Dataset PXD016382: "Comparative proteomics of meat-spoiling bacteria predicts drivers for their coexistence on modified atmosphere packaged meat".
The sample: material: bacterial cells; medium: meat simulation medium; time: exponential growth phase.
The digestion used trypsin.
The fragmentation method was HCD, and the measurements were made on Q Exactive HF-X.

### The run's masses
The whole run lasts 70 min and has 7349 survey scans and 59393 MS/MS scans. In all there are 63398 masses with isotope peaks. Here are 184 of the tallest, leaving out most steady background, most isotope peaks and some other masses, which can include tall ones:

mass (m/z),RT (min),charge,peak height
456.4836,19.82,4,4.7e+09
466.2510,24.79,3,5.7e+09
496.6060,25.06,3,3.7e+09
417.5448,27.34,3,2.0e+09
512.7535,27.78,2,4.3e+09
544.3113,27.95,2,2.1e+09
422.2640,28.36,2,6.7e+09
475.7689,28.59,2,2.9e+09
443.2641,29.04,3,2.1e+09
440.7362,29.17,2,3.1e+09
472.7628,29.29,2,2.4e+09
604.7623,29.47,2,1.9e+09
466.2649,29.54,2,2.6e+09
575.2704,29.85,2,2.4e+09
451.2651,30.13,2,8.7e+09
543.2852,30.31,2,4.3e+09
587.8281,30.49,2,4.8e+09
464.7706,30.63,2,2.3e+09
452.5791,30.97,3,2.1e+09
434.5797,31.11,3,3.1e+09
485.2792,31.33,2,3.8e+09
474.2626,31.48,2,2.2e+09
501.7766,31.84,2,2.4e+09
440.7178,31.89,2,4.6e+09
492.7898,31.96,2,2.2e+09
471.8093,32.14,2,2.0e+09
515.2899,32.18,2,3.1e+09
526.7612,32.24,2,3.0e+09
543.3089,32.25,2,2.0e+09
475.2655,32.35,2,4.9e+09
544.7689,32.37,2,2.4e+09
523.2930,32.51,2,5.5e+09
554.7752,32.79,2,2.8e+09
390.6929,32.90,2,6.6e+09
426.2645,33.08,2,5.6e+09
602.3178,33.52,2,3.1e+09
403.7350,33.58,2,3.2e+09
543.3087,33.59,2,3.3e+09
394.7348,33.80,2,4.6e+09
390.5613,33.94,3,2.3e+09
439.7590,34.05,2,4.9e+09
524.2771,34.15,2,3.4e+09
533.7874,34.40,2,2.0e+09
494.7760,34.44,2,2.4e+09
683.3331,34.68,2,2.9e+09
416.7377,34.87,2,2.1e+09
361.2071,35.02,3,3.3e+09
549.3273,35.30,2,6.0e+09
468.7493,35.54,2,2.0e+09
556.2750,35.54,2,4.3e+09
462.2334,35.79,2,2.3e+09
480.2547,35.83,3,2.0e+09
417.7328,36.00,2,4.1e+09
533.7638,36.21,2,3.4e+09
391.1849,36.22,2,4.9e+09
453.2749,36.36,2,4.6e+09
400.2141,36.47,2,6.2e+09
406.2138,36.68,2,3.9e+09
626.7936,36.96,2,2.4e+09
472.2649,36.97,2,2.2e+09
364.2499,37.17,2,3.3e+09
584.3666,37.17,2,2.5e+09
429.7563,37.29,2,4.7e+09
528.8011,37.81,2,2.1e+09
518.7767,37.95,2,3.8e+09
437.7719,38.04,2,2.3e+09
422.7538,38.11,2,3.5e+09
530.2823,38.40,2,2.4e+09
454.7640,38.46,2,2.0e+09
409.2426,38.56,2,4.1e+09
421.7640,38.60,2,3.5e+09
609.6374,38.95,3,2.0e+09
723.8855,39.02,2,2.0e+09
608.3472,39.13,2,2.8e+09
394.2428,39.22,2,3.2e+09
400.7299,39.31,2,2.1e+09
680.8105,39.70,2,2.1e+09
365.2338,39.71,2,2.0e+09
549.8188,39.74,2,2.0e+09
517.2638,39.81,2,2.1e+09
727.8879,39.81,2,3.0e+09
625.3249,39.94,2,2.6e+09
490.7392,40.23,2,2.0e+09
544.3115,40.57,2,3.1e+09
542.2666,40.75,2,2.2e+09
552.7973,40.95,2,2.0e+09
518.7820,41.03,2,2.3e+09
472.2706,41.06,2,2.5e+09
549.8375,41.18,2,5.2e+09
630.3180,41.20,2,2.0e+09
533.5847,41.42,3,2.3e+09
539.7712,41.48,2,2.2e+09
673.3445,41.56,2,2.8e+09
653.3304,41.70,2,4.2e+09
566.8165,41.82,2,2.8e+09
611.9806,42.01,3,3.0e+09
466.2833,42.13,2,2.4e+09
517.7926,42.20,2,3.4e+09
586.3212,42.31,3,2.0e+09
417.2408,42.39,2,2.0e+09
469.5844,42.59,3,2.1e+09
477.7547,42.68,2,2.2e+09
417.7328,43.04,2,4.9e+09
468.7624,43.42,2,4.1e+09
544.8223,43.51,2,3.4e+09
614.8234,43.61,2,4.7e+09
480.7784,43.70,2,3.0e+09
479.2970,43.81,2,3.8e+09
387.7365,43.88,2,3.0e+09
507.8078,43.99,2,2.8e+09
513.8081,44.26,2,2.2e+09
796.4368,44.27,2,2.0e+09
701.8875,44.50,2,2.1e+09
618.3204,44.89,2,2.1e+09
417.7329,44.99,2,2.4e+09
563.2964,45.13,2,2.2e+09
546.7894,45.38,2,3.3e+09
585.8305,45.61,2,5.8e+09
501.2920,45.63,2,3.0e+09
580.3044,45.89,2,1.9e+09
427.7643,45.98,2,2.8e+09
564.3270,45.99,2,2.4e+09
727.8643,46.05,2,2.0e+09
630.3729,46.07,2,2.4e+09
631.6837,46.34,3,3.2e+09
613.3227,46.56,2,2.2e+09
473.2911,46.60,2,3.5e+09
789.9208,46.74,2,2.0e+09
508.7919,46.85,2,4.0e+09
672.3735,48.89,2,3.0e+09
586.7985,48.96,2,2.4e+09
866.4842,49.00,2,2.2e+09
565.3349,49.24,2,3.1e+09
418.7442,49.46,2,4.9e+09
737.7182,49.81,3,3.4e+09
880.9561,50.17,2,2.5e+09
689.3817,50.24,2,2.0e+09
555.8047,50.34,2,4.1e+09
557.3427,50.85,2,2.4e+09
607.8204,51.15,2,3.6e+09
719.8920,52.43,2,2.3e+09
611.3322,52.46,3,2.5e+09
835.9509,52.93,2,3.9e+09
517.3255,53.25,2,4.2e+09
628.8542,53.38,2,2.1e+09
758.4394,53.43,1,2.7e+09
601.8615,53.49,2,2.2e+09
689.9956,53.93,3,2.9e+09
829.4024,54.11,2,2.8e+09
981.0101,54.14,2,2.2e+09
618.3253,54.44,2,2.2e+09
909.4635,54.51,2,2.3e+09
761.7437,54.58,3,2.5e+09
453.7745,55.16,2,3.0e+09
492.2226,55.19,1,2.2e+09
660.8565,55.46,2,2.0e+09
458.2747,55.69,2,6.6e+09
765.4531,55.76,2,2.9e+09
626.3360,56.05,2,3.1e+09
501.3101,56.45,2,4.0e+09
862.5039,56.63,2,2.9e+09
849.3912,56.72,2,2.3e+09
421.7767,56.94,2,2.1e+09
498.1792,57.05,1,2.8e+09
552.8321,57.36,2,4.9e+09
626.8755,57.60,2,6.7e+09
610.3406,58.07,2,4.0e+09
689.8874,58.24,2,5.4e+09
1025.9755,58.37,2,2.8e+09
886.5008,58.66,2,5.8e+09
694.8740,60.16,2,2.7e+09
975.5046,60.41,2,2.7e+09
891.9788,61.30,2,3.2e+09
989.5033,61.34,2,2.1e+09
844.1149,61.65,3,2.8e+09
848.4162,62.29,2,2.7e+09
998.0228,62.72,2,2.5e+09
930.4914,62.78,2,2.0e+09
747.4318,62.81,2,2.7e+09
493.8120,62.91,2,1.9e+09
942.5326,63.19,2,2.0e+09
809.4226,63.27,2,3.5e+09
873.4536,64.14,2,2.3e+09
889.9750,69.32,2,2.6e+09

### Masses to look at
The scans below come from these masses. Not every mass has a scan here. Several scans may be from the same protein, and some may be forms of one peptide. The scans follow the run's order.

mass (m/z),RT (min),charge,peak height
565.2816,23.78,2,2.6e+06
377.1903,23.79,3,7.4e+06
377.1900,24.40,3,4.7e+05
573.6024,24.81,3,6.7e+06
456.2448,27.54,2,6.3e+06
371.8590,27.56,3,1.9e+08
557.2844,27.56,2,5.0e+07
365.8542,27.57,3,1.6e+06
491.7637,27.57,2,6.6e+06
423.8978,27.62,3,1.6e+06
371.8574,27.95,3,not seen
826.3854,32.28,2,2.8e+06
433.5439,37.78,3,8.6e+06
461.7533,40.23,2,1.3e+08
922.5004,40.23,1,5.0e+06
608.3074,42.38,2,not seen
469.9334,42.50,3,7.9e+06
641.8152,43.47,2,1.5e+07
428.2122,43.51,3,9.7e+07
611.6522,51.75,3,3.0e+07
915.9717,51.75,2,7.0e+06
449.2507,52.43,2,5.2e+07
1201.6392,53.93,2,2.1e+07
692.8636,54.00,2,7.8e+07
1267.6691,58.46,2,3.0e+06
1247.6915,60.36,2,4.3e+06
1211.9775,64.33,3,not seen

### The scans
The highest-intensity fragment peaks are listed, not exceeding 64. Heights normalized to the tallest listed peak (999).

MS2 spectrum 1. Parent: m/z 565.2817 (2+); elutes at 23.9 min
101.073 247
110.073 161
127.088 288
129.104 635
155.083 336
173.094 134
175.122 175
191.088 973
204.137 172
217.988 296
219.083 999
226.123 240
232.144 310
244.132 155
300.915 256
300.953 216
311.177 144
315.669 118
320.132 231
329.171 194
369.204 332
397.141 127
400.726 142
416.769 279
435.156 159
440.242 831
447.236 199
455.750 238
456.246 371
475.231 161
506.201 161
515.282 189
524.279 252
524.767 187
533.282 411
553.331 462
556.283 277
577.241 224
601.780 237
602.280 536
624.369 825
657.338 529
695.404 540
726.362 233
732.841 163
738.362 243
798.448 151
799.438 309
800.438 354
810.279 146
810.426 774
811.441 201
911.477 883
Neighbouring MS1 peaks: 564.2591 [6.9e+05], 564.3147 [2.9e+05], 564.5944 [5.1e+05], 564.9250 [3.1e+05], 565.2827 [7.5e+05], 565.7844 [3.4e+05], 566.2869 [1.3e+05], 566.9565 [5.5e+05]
Fragment ions:
mz,ion
175.122,y(1)
232.144,y(2)
369.204,y(3)
440.242,y(4)
553.331,y(5)
624.369,y(6)
695.404,y(7)
810.426,y(8)
911.477,y(9)
456.246,y(9) 2+
219.083,b(2)
320.132,b(3)
435.156,b(4)
506.201,b(5)
577.241,b(6)
447.236,y(9)-H2O 2+
155.083,b(2)-CH4SO
191.088,a(2)
533.282,prec-CH4SO 2+
556.283,prec-H2O 2+
173.094,internal-AT
110.073,imm H
Peptide: M(+15.99)ATDAAIAHGR
How sure: near certain, 99%

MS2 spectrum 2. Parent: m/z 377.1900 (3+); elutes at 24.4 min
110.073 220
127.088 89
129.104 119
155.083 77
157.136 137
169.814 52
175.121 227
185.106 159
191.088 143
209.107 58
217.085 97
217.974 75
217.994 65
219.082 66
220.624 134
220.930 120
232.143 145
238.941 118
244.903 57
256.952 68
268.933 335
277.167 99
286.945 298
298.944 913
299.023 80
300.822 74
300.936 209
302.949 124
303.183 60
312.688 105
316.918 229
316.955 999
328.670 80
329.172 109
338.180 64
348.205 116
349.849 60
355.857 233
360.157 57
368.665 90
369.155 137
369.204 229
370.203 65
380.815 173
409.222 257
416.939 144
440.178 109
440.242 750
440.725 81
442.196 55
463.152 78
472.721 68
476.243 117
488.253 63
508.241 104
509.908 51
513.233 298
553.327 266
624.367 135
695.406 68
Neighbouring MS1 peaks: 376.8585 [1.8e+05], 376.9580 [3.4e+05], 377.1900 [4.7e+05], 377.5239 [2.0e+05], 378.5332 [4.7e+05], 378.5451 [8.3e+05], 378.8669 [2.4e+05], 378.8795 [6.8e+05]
The same neutral mass as scan 1, at another charge. Recurring here: scan 1's b(2), y(1), y(2), y(3), y(4), y(5), y(6) and y(7).
Fragment ions:
mz,ion
175.121,y(1)
232.143,y(2)
369.204,y(3)
185.106,y(3) 2+
440.242,y(4)
220.624,y(4) 2+
553.327,y(5)
277.167,y(5) 2+
624.367,y(6)
312.688,y(6) 2+
695.406,y(7)
348.205,y(7) 2+
219.082,b(2)
155.083,b(2)-CH4SO
442.196,b(5)-CH4SO
513.233,b(6)-CH4SO
191.088,a(2)
355.857,prec-CH4SO 3+
110.073,imm H
Peptide: M(+15.99)ATDAAIAHGR
How sure: near certain, 99%

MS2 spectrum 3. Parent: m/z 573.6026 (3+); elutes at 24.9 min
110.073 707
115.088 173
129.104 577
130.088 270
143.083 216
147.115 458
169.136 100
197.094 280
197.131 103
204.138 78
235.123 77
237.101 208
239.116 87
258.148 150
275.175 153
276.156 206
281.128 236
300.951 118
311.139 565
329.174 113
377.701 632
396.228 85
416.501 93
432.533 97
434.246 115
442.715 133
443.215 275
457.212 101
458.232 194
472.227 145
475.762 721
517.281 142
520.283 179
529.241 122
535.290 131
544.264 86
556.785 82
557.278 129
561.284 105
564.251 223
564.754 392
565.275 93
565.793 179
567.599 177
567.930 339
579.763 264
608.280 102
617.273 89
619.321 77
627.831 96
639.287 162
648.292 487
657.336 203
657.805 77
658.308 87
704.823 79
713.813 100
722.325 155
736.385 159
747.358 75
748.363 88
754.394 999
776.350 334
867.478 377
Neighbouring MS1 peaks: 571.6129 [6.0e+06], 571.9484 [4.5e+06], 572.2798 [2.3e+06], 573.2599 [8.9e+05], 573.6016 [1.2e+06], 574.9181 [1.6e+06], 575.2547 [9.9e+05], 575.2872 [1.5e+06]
Fragment ions:
mz,ion
147.115,y(1)
276.156,y(2)
776.350,y(7)
457.212,y(8) 2+
579.763,y(11) 2+
648.292,y(12) 2+
197.094,b(2)
311.139,b(3)
561.284,b(5)
472.227,b(9) 2+
657.805,b(13) 2+
722.325,b(14) 2+
129.104,y(1)-H2O
130.088,y(1)-NH3
258.148,y(2)-H2O
639.287,y(12)-H2O 2+
544.264,b(5)-NH3
713.813,b(14)-NH3 2+
567.599,prec-H2O 3+
567.930,prec-NH3 3+
110.073,imm H
658.308,b(13) 2+ isotope
Peptide: VN(-17.03)NIHTSGHGGQEEEK
How sure: toss-up, 55%
Could also be: VNN(-17.03)IHTSGHGGQEEEK (long shot, 20%)

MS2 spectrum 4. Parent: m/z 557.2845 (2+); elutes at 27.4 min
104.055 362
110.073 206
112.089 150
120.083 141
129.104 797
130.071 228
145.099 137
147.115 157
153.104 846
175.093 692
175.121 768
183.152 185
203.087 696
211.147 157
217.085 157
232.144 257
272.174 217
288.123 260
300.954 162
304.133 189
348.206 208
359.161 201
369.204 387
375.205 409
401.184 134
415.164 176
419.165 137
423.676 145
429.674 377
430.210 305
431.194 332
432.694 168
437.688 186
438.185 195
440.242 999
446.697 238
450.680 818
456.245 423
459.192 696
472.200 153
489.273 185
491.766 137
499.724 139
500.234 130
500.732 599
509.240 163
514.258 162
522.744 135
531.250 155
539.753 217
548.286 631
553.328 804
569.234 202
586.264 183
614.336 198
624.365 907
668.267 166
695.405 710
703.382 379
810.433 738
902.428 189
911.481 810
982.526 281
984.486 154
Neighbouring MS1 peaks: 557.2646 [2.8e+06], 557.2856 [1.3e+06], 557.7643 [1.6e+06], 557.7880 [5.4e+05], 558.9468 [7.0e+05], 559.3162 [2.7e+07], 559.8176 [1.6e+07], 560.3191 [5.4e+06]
Relative to scan 2, the neutral mass is about 15.99 Da lighter. Shared peaks include that scan's y(1), y(2), y(3), y(4), y(5), y(6), y(7) and y(7) 2+. Moved by the same mass: that scan's b(2) to 203.087.
Fragment ions:
mz,ion
175.121,y(1)
232.144,y(2)
369.204,y(3)
440.242,y(4)
553.328,y(5)
624.365,y(6)
695.405,y(7)
348.206,y(7) 2+
810.433,y(8)
911.481,y(9)
456.245,y(9) 2+
982.526,y(10)
491.766,y(10) 2+
203.087,b(2)
304.133,b(3)
419.165,b(4)
175.093,a(2)
217.085,internal-TD
288.123,internal-ATD
359.161,internal-ATDA
104.055,imm M
110.073,imm H
112.089,imm R-NH3
Peptide: MATDAAIAHGR
How sure: near certain, 99%

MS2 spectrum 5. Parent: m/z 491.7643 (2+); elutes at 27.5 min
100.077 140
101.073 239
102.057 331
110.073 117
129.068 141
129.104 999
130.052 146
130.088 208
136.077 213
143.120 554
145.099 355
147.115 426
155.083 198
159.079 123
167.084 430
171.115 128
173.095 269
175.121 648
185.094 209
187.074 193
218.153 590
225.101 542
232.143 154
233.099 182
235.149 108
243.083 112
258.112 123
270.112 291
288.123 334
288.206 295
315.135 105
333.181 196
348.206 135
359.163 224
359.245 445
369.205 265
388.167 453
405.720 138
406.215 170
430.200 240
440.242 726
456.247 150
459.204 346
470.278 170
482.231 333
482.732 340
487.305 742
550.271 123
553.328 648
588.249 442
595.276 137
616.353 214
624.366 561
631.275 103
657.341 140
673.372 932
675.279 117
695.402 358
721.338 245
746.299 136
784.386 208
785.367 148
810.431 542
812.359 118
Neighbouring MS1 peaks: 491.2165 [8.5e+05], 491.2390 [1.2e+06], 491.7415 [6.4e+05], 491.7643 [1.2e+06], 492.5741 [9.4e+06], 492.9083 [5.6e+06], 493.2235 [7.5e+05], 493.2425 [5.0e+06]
Compared with scan 4, this peptide measures about 131.04 Da lighter. The two peak together, so the shorter may have broken off the longer in the ion source. The peaks in common include scan 4's y(3), y(4), y(5), y(6), y(7), y(7) 2+, y(8) and y(9) 2+. Shifted by that mass: scan 4's b(3) to 173.095 (b(2) here), b(4) to 288.123 (b(3) here).
Fragment ions:
mz,ion
175.121,y(1)
232.143,y(2)
369.205,y(3)
440.242,y(4)
553.328,y(5)
624.366,y(6)
695.402,y(7)
348.206,y(7) 2+
810.431,y(8)
405.720,y(8) 2+
456.247,y(9) 2+
173.095,b(2)
288.123,b(3)
359.163,b(4)
430.200,b(5)
155.083,b(2)-H2O
270.112,b(3)-H2O
145.099,a(2)
258.112,internal-DAA
110.073,imm H
Peptide: ATDAAIAHGR
How sure: near certain, 99%

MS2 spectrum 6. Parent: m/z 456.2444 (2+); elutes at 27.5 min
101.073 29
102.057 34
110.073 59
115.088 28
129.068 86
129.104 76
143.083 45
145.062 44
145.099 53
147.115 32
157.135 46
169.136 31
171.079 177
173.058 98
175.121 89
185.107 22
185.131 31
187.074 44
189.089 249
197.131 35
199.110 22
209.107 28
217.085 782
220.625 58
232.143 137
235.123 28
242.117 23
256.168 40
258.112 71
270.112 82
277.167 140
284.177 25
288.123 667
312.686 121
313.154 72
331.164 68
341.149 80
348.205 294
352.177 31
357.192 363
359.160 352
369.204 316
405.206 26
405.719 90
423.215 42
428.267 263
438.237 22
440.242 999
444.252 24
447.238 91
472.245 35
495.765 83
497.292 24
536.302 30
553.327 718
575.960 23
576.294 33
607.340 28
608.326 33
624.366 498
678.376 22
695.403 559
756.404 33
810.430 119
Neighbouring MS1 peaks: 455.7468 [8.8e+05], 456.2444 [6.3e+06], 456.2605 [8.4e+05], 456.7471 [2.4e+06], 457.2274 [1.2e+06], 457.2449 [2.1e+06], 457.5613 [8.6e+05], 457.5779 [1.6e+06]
Compared with scan 5, the neutral mass is about 71.04 Da lighter. The two peak together, so the shorter may have broken off the longer in the ion source. Shared peaks include that scan's y(3), y(4), y(5), y(6), y(7), y(7) 2+, y(8) and y(8) 2+. Shifted by that mass: scan 5's b(3) to 217.085 (b(2) here), b(4) to 288.123 (b(3) here), b(5) to 359.160 (b(4) here).
Fragment ions:
mz,ion
175.121,y(1)
232.143,y(2)
369.204,y(3)
440.242,y(4)
220.625,y(4) 2+
553.327,y(5)
277.167,y(5) 2+
624.366,y(6)
312.686,y(6) 2+
695.403,y(7)
348.205,y(7) 2+
810.430,y(8)
405.719,y(8) 2+
217.085,b(2)
288.123,b(3)
359.160,b(4)
472.245,b(5)
352.177,y(3)-NH3
423.215,y(4)-NH3
536.302,y(5)-NH3
607.340,y(6)-NH3
678.376,y(7)-NH3
270.112,b(3)-H2O
341.149,b(4)-H2O
189.089,a(2)
331.164,a(4)
444.252,a(5)
447.238,prec-H2O 2+
115.088,internal-AA-CO
143.083,internal-AA
157.135,internal-AI-CO
185.131,internal-AI
187.074,internal-DA
209.107,internal-AH
256.168,internal-AAI
258.112,internal-DAA
110.073,imm H
Peptide: TDAAIAHGR
How sure: near certain, 99%

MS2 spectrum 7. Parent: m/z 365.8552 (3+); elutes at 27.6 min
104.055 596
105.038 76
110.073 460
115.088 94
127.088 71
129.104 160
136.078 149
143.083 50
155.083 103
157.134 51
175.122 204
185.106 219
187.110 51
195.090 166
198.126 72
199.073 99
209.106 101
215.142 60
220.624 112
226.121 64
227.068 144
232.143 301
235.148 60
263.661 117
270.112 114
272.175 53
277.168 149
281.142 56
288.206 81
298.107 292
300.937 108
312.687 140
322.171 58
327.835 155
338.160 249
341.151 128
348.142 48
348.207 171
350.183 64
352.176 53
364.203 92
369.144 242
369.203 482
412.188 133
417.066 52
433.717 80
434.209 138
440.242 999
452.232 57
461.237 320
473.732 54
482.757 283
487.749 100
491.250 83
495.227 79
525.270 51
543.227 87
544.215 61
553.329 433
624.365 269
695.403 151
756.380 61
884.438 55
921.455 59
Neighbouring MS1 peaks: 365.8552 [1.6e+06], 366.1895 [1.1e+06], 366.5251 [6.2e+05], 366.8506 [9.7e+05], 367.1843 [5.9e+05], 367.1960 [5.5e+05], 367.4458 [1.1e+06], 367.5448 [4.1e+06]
Fragment ions:
mz,ion
175.122,y(1)
232.143,y(2)
369.203,y(3)
185.106,y(3) 2+
440.242,y(4)
220.624,y(4) 2+
553.329,y(5)
277.168,y(5) 2+
624.365,y(6)
312.687,y(6) 2+
695.403,y(7)
348.207,y(7) 2+
482.757,y(10) 2+
543.227,b(6)
352.176,y(3)-NH3
115.088,internal-AA-CO
127.088,internal-AT(-18.01)-CO
143.083,internal-AA
155.083,internal-AT(-18.01)
195.090,internal-HG
199.073,internal-T(-18.01)D
209.106,internal-AH
270.112,internal-AT(-18.01)D
341.151,internal-AT(-18.01)DA
104.055,imm M
110.073,imm H
Peptide: MAT(-18.01)DAAIAHGR
How sure: toss-up, 45%
Could also be: MATD(-18.01)AAIAHGR (toss-up, 45%)

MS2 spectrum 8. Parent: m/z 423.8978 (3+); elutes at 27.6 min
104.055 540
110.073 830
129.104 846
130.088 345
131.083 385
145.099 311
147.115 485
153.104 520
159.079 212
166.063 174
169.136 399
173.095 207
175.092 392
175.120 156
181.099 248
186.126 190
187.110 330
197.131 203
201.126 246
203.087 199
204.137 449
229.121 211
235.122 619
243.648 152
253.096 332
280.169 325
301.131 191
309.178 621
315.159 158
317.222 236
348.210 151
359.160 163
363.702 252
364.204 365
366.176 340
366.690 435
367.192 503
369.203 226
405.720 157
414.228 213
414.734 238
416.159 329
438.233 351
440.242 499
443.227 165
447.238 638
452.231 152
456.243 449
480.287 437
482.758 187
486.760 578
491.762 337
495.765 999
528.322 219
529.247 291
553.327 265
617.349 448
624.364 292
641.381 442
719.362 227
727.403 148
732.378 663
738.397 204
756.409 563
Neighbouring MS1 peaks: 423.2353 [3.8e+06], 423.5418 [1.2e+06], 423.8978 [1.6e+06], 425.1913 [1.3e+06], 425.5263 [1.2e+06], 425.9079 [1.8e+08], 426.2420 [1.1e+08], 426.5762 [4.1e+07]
Relative to scan 4, the neutral mass is about 156.12 Da heavier. Shared peaks include scan 4's y(1), y(3), y(4), y(5), y(6), y(9) 2+ and y(10) 2+.
Fragment ions:
mz,ion
175.120,y(1)
369.203,y(3)
440.242,y(4)
553.327,y(5)
624.364,y(6)
405.720,y(8) 2+
456.243,y(9) 2+
491.762,y(10) 2+
447.238,y(9)-H2O 2+
482.758,y(10)-H2O 2+
359.160,internal-ATDA
104.055,imm M
110.073,imm H
Peptide: RMATDAAIAHGR
How sure: very likely, 90%

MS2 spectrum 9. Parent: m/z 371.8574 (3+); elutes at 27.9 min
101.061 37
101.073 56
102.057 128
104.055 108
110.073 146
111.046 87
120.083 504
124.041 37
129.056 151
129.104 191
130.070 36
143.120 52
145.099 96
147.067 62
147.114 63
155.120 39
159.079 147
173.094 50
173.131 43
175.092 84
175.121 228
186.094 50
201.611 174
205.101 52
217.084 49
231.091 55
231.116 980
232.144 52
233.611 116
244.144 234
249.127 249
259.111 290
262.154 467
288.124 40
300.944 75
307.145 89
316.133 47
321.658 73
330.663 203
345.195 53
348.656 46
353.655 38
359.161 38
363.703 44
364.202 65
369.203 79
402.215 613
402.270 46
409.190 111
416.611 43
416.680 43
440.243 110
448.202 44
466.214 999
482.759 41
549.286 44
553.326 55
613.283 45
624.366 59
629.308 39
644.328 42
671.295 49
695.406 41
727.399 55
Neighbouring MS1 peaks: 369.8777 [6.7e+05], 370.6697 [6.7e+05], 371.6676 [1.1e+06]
Same neutral mass as scan 4, in a different charge state. Recurring here: that scan's y(1), y(2), y(3), y(4), y(5), y(6) and y(7).
Fragment ions:
mz,ion
175.121,y(1)
232.144,y(2)
369.203,y(3)
440.243,y(4)
553.326,y(5)
624.366,y(6)
695.406,y(7)
482.759,y(10)-H2O 2+
175.092,a(2)
104.055,imm M
110.073,imm H
Peptide: MATDAAIAHGR
How sure: very likely, 90%

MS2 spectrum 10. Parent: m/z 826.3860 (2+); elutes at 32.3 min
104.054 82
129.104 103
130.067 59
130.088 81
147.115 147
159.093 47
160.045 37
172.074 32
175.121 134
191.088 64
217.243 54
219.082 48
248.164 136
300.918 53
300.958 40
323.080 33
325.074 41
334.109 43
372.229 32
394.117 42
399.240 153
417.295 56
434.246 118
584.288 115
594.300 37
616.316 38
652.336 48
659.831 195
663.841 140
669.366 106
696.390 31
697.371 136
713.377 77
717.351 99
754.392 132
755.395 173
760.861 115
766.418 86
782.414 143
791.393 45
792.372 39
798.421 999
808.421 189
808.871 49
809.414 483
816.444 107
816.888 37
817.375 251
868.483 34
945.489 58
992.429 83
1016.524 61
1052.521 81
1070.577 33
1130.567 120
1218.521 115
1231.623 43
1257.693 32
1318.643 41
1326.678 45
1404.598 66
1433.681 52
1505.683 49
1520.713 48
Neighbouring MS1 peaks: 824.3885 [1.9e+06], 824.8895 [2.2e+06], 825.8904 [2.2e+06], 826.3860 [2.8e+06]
Fragment ions:
mz,ion
147.115,y(1)
248.164,y(2)
434.246,y(3)
816.444,y(6)
945.489,y(7)
1016.524,y(8)
1130.567,y(9)
1231.623,y(10)
616.316,y(10) 2+
1318.643,y(11)
659.831,y(11) 2+
1433.681,y(12)
717.351,y(12) 2+
1520.713,y(13)
760.861,y(13) 2+
219.082,b(2)
334.109,b(3)
992.429,b(9)
1218.521,b(11)
1404.598,b(12)
129.104,y(1)-H2O
130.088,y(1)-NH3
191.088,a(2)
817.375,prec-H2O 2+
104.054,imm M
159.093,imm W
Peptide: MSDSTNAERPEWTK
How sure: near certain, 99%

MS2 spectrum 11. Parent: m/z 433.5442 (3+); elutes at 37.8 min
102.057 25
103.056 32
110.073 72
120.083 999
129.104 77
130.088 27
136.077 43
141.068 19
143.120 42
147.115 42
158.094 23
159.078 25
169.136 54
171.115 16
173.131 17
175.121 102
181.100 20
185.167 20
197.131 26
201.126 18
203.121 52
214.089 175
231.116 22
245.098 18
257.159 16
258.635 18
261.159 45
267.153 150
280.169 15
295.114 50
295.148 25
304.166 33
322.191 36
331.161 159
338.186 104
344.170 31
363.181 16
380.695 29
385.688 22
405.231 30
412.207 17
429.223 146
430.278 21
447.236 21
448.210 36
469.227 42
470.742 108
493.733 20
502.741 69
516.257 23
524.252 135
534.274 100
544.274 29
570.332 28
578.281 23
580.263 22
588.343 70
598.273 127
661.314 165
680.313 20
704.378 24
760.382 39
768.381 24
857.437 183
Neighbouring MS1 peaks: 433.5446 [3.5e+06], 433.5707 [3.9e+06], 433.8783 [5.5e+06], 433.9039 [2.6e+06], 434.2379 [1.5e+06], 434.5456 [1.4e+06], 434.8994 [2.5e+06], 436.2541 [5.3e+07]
Fragment ions:
mz,ion
175.121,y(1)
338.186,y(2)
524.252,y(4)
661.314,y(5)
331.161,y(5) 2+
760.382,y(6)
380.695,y(6) 2+
857.437,y(7)
429.223,y(7) 2+
502.741,y(8) 2+
295.148,b(2)
158.094,y(1)-NH3
470.742,y(8)-CH4SO 2+
493.733,y(8)-H2O 2+
267.153,a(2)
412.207,prec-CH4SO 3+
169.136,internal-PV-CO
197.131,internal-PV
245.098,internal-M(+15.99)P
295.114,internal-FM(+15.99)
344.170,internal-M(+15.99)PV
102.057,imm E
110.073,imm H
120.083,imm F
136.077,imm Y
Peptide: FFM(+15.99)PVHGEYR
How sure: near certain, 99%
Likely co-fragmented peptide: KTTVTGIEM(+15.99)FR/3 at m/z 433.57, with y(2) 322.191, y(3) 469.227, b(6) 588.343, y(4) 598.273, y(6) 768.381

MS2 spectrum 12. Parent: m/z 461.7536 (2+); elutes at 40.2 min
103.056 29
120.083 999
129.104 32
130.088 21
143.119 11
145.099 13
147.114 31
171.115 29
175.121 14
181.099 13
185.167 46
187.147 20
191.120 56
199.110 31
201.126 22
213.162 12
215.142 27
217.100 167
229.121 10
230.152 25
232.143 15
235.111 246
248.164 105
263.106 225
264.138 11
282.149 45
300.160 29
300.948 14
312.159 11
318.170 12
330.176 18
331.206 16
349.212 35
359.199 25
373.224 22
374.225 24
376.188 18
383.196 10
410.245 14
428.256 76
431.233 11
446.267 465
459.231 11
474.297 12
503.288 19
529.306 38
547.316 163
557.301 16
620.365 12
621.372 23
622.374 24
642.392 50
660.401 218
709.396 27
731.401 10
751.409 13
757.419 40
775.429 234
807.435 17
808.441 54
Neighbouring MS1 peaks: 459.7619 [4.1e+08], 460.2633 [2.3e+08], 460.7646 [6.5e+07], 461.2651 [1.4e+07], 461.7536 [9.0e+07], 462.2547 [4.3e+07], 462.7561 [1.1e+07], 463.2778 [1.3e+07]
Fragment ions:
mz,ion
147.114,y(1)
248.164,y(2)
349.212,y(3)
446.267,y(4)
547.316,y(5)
660.401,y(6)
775.429,y(7)
263.106,b(2)
376.188,b(3)
129.104,y(1)-H2O
130.088,y(1)-NH3
230.152,y(2)-H2O
331.206,y(3)-H2O
428.256,y(4)-H2O
529.306,y(5)-H2O
642.392,y(6)-H2O
757.419,y(7)-H2O
459.231,b(4)-H2O
235.111,a(2)
171.115,internal-TP-CO
181.099,internal-TP-H2O
187.147,internal-LT-CO
199.110,internal-TP
201.126,internal-DL-CO
215.142,internal-LT
229.121,internal-DL
282.149,internal-TPT-H2O
300.160,internal-TPT
120.083,imm F
Peptide: FDLTPTTK
How sure: near certain, 99%

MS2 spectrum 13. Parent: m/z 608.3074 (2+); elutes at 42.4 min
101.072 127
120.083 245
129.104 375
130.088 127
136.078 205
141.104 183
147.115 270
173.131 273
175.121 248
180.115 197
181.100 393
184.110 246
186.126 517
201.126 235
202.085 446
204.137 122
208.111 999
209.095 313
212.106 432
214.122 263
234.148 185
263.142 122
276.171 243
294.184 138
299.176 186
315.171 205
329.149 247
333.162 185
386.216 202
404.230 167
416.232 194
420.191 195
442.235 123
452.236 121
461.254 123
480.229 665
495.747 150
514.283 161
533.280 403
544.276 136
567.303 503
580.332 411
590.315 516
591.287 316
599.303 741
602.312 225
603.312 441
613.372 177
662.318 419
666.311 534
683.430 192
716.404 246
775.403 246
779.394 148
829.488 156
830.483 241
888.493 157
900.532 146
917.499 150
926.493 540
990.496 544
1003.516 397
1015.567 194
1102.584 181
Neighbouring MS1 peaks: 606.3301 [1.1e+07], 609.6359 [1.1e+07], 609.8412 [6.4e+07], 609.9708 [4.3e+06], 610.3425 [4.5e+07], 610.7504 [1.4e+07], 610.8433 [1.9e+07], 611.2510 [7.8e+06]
Fragment ions:
mz,ion
175.121,y(1)
480.229,y(4)
666.311,y(5)
779.394,y(6)
990.496,y(8)
495.747,y(8) 2+
544.276,y(9) 2+
416.232,y(4)-CH4SO
602.312,y(5)-CH4SO
926.493,y(8)-CH4SO
208.111,b(2)-H2O
209.095,b(2)-NH3
420.191,b(4)-NH3
533.280,b(5)-NH3
101.072,a(1)
599.303,prec-H2O 2+
Peptide: QPPNLWSM(+15.99)AR
How sure: near certain, 99%
Likely co-fragmented peptide: SNIALIGPTGSGK/2 at m/z 607.85, with y(1) 147.115, b(2) 202.085, y(2) 204.137, b(3) 315.171, y(8) 716.404, y(9) 829.488, y(10) 900.532

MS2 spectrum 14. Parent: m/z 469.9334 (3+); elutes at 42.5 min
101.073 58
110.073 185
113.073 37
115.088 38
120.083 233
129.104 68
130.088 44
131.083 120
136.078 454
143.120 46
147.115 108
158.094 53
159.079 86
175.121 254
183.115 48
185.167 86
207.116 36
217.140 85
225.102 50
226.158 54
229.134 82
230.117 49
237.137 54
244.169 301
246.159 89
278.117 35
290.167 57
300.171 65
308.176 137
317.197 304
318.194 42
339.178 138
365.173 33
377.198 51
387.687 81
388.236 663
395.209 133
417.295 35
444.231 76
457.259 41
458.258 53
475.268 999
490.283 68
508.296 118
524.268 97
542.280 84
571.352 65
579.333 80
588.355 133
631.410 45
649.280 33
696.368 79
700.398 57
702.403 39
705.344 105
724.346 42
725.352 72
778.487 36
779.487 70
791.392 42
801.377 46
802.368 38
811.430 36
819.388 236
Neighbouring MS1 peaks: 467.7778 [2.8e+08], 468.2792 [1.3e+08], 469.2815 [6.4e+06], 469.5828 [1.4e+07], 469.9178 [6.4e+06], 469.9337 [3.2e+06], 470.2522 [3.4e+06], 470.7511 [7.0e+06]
Fragment ions:
mz,ion
147.115,y(1)
244.169,y(2)
571.352,y(5)
700.398,y(6)
237.137,b(2)
308.176,b(3)
395.209,b(4)
508.296,b(5)
579.333,b(6)
290.167,b(6) 2+
475.268,b(9) 2+
129.104,y(1)-H2O
130.088,y(1)-NH3
226.158,y(2)-H2O
811.430,y(7)-NH3
377.198,b(4)-H2O
490.283,b(5)-H2O
524.268,b(10)-NH3 2+
101.073,imm Q
110.073,imm H
Peptide: VHASLAQELDVPK isolated at M+1
How sure: near certain, 99%

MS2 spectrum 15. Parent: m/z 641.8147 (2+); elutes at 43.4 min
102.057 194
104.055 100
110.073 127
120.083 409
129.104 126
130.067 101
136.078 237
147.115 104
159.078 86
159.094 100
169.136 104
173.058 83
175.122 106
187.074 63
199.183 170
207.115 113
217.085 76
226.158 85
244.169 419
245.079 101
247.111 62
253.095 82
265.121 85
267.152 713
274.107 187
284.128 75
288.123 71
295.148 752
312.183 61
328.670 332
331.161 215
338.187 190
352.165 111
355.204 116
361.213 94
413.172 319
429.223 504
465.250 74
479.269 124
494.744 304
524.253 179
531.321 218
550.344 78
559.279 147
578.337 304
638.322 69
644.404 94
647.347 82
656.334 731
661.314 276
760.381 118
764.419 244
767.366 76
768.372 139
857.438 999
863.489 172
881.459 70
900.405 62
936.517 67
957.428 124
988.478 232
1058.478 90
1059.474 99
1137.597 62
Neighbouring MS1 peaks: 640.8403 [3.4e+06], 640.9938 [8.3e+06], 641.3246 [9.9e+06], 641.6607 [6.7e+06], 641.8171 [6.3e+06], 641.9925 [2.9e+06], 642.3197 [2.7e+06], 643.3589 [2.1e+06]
Compared with scan 11, this peptide measures about 16.00 Da lighter. The peaks in common include scan 11's y(1), y(2), y(4), y(5), y(5) 2+, y(6), y(7) and y(7) 2+. Moved by the same mass, divided by the ion's charge: that scan's y(8) 2+ to 494.744.
Fragment ions:
mz,ion
175.122,y(1)
338.187,y(2)
524.253,y(4)
661.314,y(5)
331.161,y(5) 2+
760.381,y(6)
857.438,y(7)
429.223,y(7) 2+
988.478,y(8)
494.744,y(8) 2+
295.148,b(2)
559.279,y(9)-H2O 2+
267.152,a(2)
159.078,internal-GE-CO
187.074,internal-GE
102.057,imm E
104.055,imm M
110.073,imm H
120.083,imm F
136.078,imm Y
Peptide: FFMPVHGEYR
How sure: near certain, 99%

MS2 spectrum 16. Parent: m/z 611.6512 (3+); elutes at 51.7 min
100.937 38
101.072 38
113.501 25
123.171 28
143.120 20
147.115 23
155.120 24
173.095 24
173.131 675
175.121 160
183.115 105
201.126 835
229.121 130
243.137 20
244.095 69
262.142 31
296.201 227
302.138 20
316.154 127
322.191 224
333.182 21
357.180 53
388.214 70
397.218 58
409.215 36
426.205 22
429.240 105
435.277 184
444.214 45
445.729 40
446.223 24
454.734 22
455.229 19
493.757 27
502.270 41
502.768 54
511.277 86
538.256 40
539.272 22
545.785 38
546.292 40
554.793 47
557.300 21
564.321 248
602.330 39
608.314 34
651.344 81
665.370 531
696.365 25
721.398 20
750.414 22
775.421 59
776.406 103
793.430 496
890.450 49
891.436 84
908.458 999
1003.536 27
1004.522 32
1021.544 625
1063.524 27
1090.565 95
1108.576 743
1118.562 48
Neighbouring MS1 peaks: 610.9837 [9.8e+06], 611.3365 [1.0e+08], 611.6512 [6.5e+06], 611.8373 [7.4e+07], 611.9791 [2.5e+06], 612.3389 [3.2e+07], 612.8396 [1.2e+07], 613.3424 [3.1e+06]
Fragment ions:
mz,ion
147.115,y(1)
262.142,y(2)
409.215,y(3)
538.256,y(4)
651.344,y(5)
750.414,y(6)
229.121,b(2)
608.314,b(5)
721.398,b(6)
1063.524,b(10)-H2O
776.406,b(14)-H2O 2+
201.126,a(2)
Peptide: VELHEITDGSVLEFDK isolated at M+2
How sure: near certain, 98%

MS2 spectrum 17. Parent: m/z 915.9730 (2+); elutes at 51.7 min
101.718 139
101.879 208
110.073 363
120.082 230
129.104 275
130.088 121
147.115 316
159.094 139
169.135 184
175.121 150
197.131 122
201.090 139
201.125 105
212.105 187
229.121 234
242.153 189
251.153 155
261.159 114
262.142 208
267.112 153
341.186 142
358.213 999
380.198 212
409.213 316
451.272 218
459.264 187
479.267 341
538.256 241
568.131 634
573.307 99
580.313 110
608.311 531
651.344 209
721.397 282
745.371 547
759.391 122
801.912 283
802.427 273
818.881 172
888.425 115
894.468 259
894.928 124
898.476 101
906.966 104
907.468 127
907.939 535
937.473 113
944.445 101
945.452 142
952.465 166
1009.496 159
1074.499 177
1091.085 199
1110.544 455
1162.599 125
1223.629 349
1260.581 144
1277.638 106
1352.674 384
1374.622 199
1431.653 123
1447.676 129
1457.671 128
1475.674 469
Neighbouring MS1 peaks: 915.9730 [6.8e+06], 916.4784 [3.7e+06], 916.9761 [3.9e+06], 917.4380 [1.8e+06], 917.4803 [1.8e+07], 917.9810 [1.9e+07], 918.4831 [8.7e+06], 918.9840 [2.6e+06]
Fragment ions:
mz,ion
147.115,y(1)
262.142,y(2)
409.213,y(3)
538.256,y(4)
651.344,y(5)
894.468,y(8)
1009.496,y(9)
1110.544,y(10)
1223.629,y(11)
1352.674,y(12)
745.371,y(13) 2+
801.912,y(14) 2+
229.121,b(2)
479.267,b(4)
608.311,b(5)
721.397,b(6)
937.473,b(8)
129.104,y(1)-H2O
130.088,y(1)-NH3
201.125,a(2)
451.272,a(4)
580.313,a(5)
906.966,prec-H2O 2+
251.153,internal-LH
267.112,internal-HE
380.198,internal-ELH
110.073,imm H
120.082,imm F
907.468,prec-H2O 2+ isotope
Peptide: VELHEITDGSVLEFDK
How sure: near certain, 99%

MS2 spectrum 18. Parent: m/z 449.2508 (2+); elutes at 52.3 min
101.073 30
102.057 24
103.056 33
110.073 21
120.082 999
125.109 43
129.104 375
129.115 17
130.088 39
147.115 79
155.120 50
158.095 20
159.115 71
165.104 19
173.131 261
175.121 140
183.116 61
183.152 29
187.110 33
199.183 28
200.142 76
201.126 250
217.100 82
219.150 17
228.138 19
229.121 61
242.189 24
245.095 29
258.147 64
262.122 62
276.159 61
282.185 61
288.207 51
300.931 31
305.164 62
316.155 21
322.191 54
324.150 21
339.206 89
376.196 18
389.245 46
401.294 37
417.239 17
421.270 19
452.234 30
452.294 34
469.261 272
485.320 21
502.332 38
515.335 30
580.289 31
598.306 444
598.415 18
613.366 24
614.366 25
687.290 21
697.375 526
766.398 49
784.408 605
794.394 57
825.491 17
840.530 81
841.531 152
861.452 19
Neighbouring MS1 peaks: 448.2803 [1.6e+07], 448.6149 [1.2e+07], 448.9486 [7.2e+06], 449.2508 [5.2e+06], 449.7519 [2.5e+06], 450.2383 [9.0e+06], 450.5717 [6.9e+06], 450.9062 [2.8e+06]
Fragment ions:
mz,ion
175.121,y(1)
322.191,y(2)
469.261,y(3)
598.306,y(4)
697.375,y(5)
784.408,y(6)
201.126,b(2)
158.095,y(1)-NH3
305.164,y(2)-NH3
452.234,y(3)-NH3
580.289,y(4)-H2O
766.398,y(6)-H2O
183.116,b(2)-H2O
282.185,b(3)-H2O
173.131,a(2)
159.115,internal-SV-CO
187.110,internal-SV
229.121,internal-VE
316.155,internal-SVE
102.057,imm E
120.082,imm F
129.115,imm R
Peptide: LSVEFFR
How sure: near certain, 99%

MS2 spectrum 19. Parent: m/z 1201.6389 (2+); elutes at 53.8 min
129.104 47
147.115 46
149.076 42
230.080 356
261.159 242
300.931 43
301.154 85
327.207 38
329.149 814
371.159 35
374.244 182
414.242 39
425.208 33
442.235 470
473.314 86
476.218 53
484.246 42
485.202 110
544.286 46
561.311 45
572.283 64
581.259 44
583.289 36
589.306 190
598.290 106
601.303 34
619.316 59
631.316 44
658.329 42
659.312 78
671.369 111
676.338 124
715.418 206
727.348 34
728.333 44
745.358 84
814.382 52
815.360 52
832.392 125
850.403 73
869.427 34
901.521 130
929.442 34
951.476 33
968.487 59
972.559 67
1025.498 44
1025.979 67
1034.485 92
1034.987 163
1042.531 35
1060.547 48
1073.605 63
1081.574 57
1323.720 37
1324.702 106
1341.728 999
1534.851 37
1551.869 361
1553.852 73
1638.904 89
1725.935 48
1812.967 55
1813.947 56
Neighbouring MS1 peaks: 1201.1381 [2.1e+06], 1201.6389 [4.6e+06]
Fragment ions:
mz,ion
147.115,y(1)
261.159,y(2)
374.244,y(3)
473.314,y(4)
715.418,y(6)
901.521,y(8)
972.559,y(9)
1073.605,y(10)
1341.728,y(13)
671.369,y(13) 2+
1551.869,y(15)
1638.904,y(16)
1725.935,y(17)
1812.967,y(18)
230.080,b(2)
329.149,b(3)
442.235,b(4)
589.306,b(5)
676.338,b(6)
850.403,b(8)
1060.547,b(10)
129.104,y(1)-H2O
1323.720,y(13)-H2O
1324.702,y(13)-NH3
1534.851,y(15)-NH3
425.208,b(4)-NH3
572.283,b(5)-NH3
658.329,b(6)-H2O
659.312,b(6)-NH3
745.358,b(7)-H2O
832.392,b(8)-H2O
929.442,b(9)-H2O
1042.531,b(10)-H2O
301.154,a(3)
414.242,a(4)
561.311,a(5)
327.207,internal-NVI
Peptide: DNVIFSSSPIPGNTASVNQVINK isolated at M+1
How sure: near certain, 99%

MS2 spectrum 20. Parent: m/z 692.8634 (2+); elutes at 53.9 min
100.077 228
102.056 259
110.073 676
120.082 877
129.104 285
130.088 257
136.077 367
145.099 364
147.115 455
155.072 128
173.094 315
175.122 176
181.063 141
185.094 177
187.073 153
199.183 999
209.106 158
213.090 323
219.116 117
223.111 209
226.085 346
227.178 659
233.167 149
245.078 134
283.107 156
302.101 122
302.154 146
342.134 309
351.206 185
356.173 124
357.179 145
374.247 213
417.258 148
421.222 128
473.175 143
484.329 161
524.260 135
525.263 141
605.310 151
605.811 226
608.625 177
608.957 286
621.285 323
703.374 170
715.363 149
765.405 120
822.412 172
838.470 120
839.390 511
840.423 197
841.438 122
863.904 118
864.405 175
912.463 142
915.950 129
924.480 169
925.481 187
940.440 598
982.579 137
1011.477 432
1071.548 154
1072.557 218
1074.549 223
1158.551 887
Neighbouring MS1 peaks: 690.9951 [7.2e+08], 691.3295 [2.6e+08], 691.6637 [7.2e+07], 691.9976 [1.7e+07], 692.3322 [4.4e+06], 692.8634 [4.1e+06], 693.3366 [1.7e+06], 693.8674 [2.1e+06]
Fragment ions:
mz,ion
175.122,y(1)
621.285,y(5)
839.390,y(7)
940.440,y(8)
1011.477,y(9)
1158.551,y(10)
227.178,b(2)
374.247,b(3)
199.183,a(2)
120.082,imm F
Peptide: IIFATFASNMNR
How sure: near certain, 99%

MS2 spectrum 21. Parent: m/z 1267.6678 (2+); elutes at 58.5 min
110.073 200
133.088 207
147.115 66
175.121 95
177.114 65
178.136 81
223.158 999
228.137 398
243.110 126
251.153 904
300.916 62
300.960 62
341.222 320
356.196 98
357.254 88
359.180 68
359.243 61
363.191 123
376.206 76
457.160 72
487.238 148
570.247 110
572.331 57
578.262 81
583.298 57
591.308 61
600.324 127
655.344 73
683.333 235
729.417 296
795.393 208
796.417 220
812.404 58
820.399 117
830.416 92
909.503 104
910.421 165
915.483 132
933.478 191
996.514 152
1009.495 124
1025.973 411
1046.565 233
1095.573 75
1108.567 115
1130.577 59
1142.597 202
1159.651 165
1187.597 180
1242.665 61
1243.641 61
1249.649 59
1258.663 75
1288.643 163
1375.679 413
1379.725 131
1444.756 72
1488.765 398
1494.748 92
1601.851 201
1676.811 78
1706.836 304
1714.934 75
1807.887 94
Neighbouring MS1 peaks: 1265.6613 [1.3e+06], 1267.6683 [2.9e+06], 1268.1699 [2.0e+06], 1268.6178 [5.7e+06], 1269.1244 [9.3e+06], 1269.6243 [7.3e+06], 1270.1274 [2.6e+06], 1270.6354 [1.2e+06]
Fragment ions:
mz,ion
175.121,y(1)
359.243,y(3)
729.417,y(7)
915.483,y(9)
1130.577,y(11)
1187.597,y(12)
1288.643,y(13)
1375.679,y(14)
1488.765,y(15)
1601.851,y(16)
1714.934,y(17)
1142.597,y(22) 2+
251.153,b(2)
578.262,b(5)
820.399,b(7)
933.478,b(8)
1046.565,b(9)
1159.651,b(10)
223.158,a(2)
1258.663,prec-H2O 2+
457.160,internal-PDDE
570.247,internal-PDDEL
683.333,internal-PDDELL
110.073,imm H
Peptide: HIPDDELLILSTGSQGEPMAALAR
How sure: near certain, 99%

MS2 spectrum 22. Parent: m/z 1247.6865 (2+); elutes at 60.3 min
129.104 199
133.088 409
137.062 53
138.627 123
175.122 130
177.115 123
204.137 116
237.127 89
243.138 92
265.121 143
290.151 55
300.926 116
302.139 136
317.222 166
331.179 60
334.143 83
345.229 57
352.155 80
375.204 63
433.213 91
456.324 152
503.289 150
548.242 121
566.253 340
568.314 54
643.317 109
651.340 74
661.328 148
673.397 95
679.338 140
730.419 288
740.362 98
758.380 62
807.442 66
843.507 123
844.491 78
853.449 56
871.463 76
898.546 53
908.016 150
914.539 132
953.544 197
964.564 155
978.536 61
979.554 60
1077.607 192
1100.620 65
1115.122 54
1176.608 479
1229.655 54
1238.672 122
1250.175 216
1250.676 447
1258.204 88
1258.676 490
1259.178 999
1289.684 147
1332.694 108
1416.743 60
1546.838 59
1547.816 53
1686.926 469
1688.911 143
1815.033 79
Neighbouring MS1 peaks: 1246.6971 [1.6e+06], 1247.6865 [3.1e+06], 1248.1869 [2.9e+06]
Fragment ions:
mz,ion
204.137,y(2)
317.222,y(3)
503.289,y(5)
673.397,y(7)
730.419,y(8)
843.507,y(9)
914.539,y(10)
1077.607,y(11)
1686.926,y(17)
1815.033,y(18)
908.016,y(18) 2+
964.564,y(19) 2+
1115.122,y(22) 2+
265.121,b(2)
352.155,b(3)
566.253,b(5)
679.338,b(6)
807.442,b(7)
1416.743,b(13)
129.104,y(1)-H2O
334.143,b(3)-H2O
433.213,b(4)-H2O
548.242,b(5)-H2O
661.328,b(6)-H2O
237.127,a(2)
651.340,a(6)
1238.672,prec-NH3 2+
302.139,internal-SVD
Peptide: TYSVDIKPNEVAVYALGGLGEIGK isolated at M+1
How sure: near certain, 99%

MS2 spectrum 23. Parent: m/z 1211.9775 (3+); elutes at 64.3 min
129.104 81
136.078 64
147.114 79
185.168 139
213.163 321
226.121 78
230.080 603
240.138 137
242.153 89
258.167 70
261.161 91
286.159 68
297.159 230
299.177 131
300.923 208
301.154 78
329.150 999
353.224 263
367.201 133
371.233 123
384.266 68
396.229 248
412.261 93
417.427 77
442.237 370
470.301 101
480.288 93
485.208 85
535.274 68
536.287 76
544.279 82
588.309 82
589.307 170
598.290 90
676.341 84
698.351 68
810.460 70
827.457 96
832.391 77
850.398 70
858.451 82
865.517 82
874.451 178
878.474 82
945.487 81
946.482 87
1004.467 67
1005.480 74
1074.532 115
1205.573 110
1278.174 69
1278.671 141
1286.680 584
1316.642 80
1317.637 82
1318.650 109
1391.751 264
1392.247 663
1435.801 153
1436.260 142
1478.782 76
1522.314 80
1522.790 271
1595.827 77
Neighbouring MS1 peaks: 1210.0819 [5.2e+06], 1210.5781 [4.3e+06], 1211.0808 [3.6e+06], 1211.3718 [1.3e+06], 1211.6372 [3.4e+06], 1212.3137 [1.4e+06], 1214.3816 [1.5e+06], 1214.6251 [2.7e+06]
Fragment ions:
mz,ion
147.114,y(1)
367.201,y(3)
480.288,y(4)
878.474,y(9)
1286.680,y(25) 2+
1391.751,y(27) 2+
1478.782,y(29) 2+
1522.314,y(30) 2+
1595.827,y(31) 2+
230.080,b(2)
329.150,b(3)
442.237,b(4)
589.307,b(5)
676.341,b(6)
850.398,b(8)
129.104,y(1)-H2O
1278.174,y(25)-NH3 2+
832.391,b(8)-H2O
301.154,a(3)
185.168,internal-VI-CO
213.163,internal-VI
261.161,internal-IF
353.224,internal-KLE-H2O
371.233,internal-KLE
136.078,imm Y
1278.671,y(25)-NH3 2+ isotope
1392.247,y(27) 2+ isotope
Peptide: DNVIFSSSPIPGNTASVNQVINKLEEGGANVIYGK isolated at M+2
How sure: very likely, 90%

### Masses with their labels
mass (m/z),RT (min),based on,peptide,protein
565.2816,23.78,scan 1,M(+15.99)ATDAAIAHGR,rnj
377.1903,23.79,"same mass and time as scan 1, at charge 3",M(+15.99)ATDAAIAHGR,rnj
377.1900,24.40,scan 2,M(+15.99)ATDAAIAHGR,rnj
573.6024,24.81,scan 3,VN(-17.03)NIHTSGHGGQEEEK (uncertain),"rnj, if the peptide is right"
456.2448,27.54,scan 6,TDAAIAHGR,rnj
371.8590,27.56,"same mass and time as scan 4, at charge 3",MATDAAIAHGR,rnj
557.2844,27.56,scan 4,MATDAAIAHGR,rnj
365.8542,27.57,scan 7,MAT(-18.01)DAAIAHGR (site uncertain),rnj
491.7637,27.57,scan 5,ATDAAIAHGR,rnj
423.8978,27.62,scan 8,RMATDAAIAHGR,rnj
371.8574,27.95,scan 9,MATDAAIAHGR,rnj
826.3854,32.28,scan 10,MSDSTNAERPEWTK,rnj
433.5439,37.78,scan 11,FFM(+15.99)PVHGEYR,rnj
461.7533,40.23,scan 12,FDLTPTTK,rnj
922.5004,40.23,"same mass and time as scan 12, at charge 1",FDLTPTTK,rnj
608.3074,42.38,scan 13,QPPNLWSM(+15.99)AR,rnj
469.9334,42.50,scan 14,VHASLAQELDVPK isolated at M+1,rnj
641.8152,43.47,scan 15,FFMPVHGEYR,rnj
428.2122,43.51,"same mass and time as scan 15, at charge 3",FFMPVHGEYR,rnj
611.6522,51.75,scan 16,VELHEITDGSVLEFDK isolated at M+2,rnj
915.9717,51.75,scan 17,VELHEITDGSVLEFDK,rnj
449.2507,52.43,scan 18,LSVEFFR,rnj
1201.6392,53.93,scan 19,DNVIFSSSPIPGNTASVNQVINK isolated at M+1,rnj
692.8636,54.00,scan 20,IIFATFASNMNR,rnj
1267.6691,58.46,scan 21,HIPDDELLILSTGSQGEPMAALAR,rnj
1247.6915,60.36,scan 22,TYSVDIKPNEVAVYALGGLGEIGK isolated at M+1,rnj
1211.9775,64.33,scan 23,DNVIFSSSPIPGNTASVNQVINKLEEGGANVIYGK isolated at M+2,rnj

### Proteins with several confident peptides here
- Scans 1, 2, 4, 5, 6, 7, 8, 9, 10, 11, 12, 13, 14, 15, 16, 17, 18, 19, 20, 21, 22 and 23: 16 peptides of Ribonuclease J (rnj, A0A9Q3SU87). These scans cover residues 2-25, 120-142, 170-187, 197-210, 231-242, 244-255, 292-315, 330-364, 390-399 and 403-415 of its 560 residues. Scan 3 may belong here too.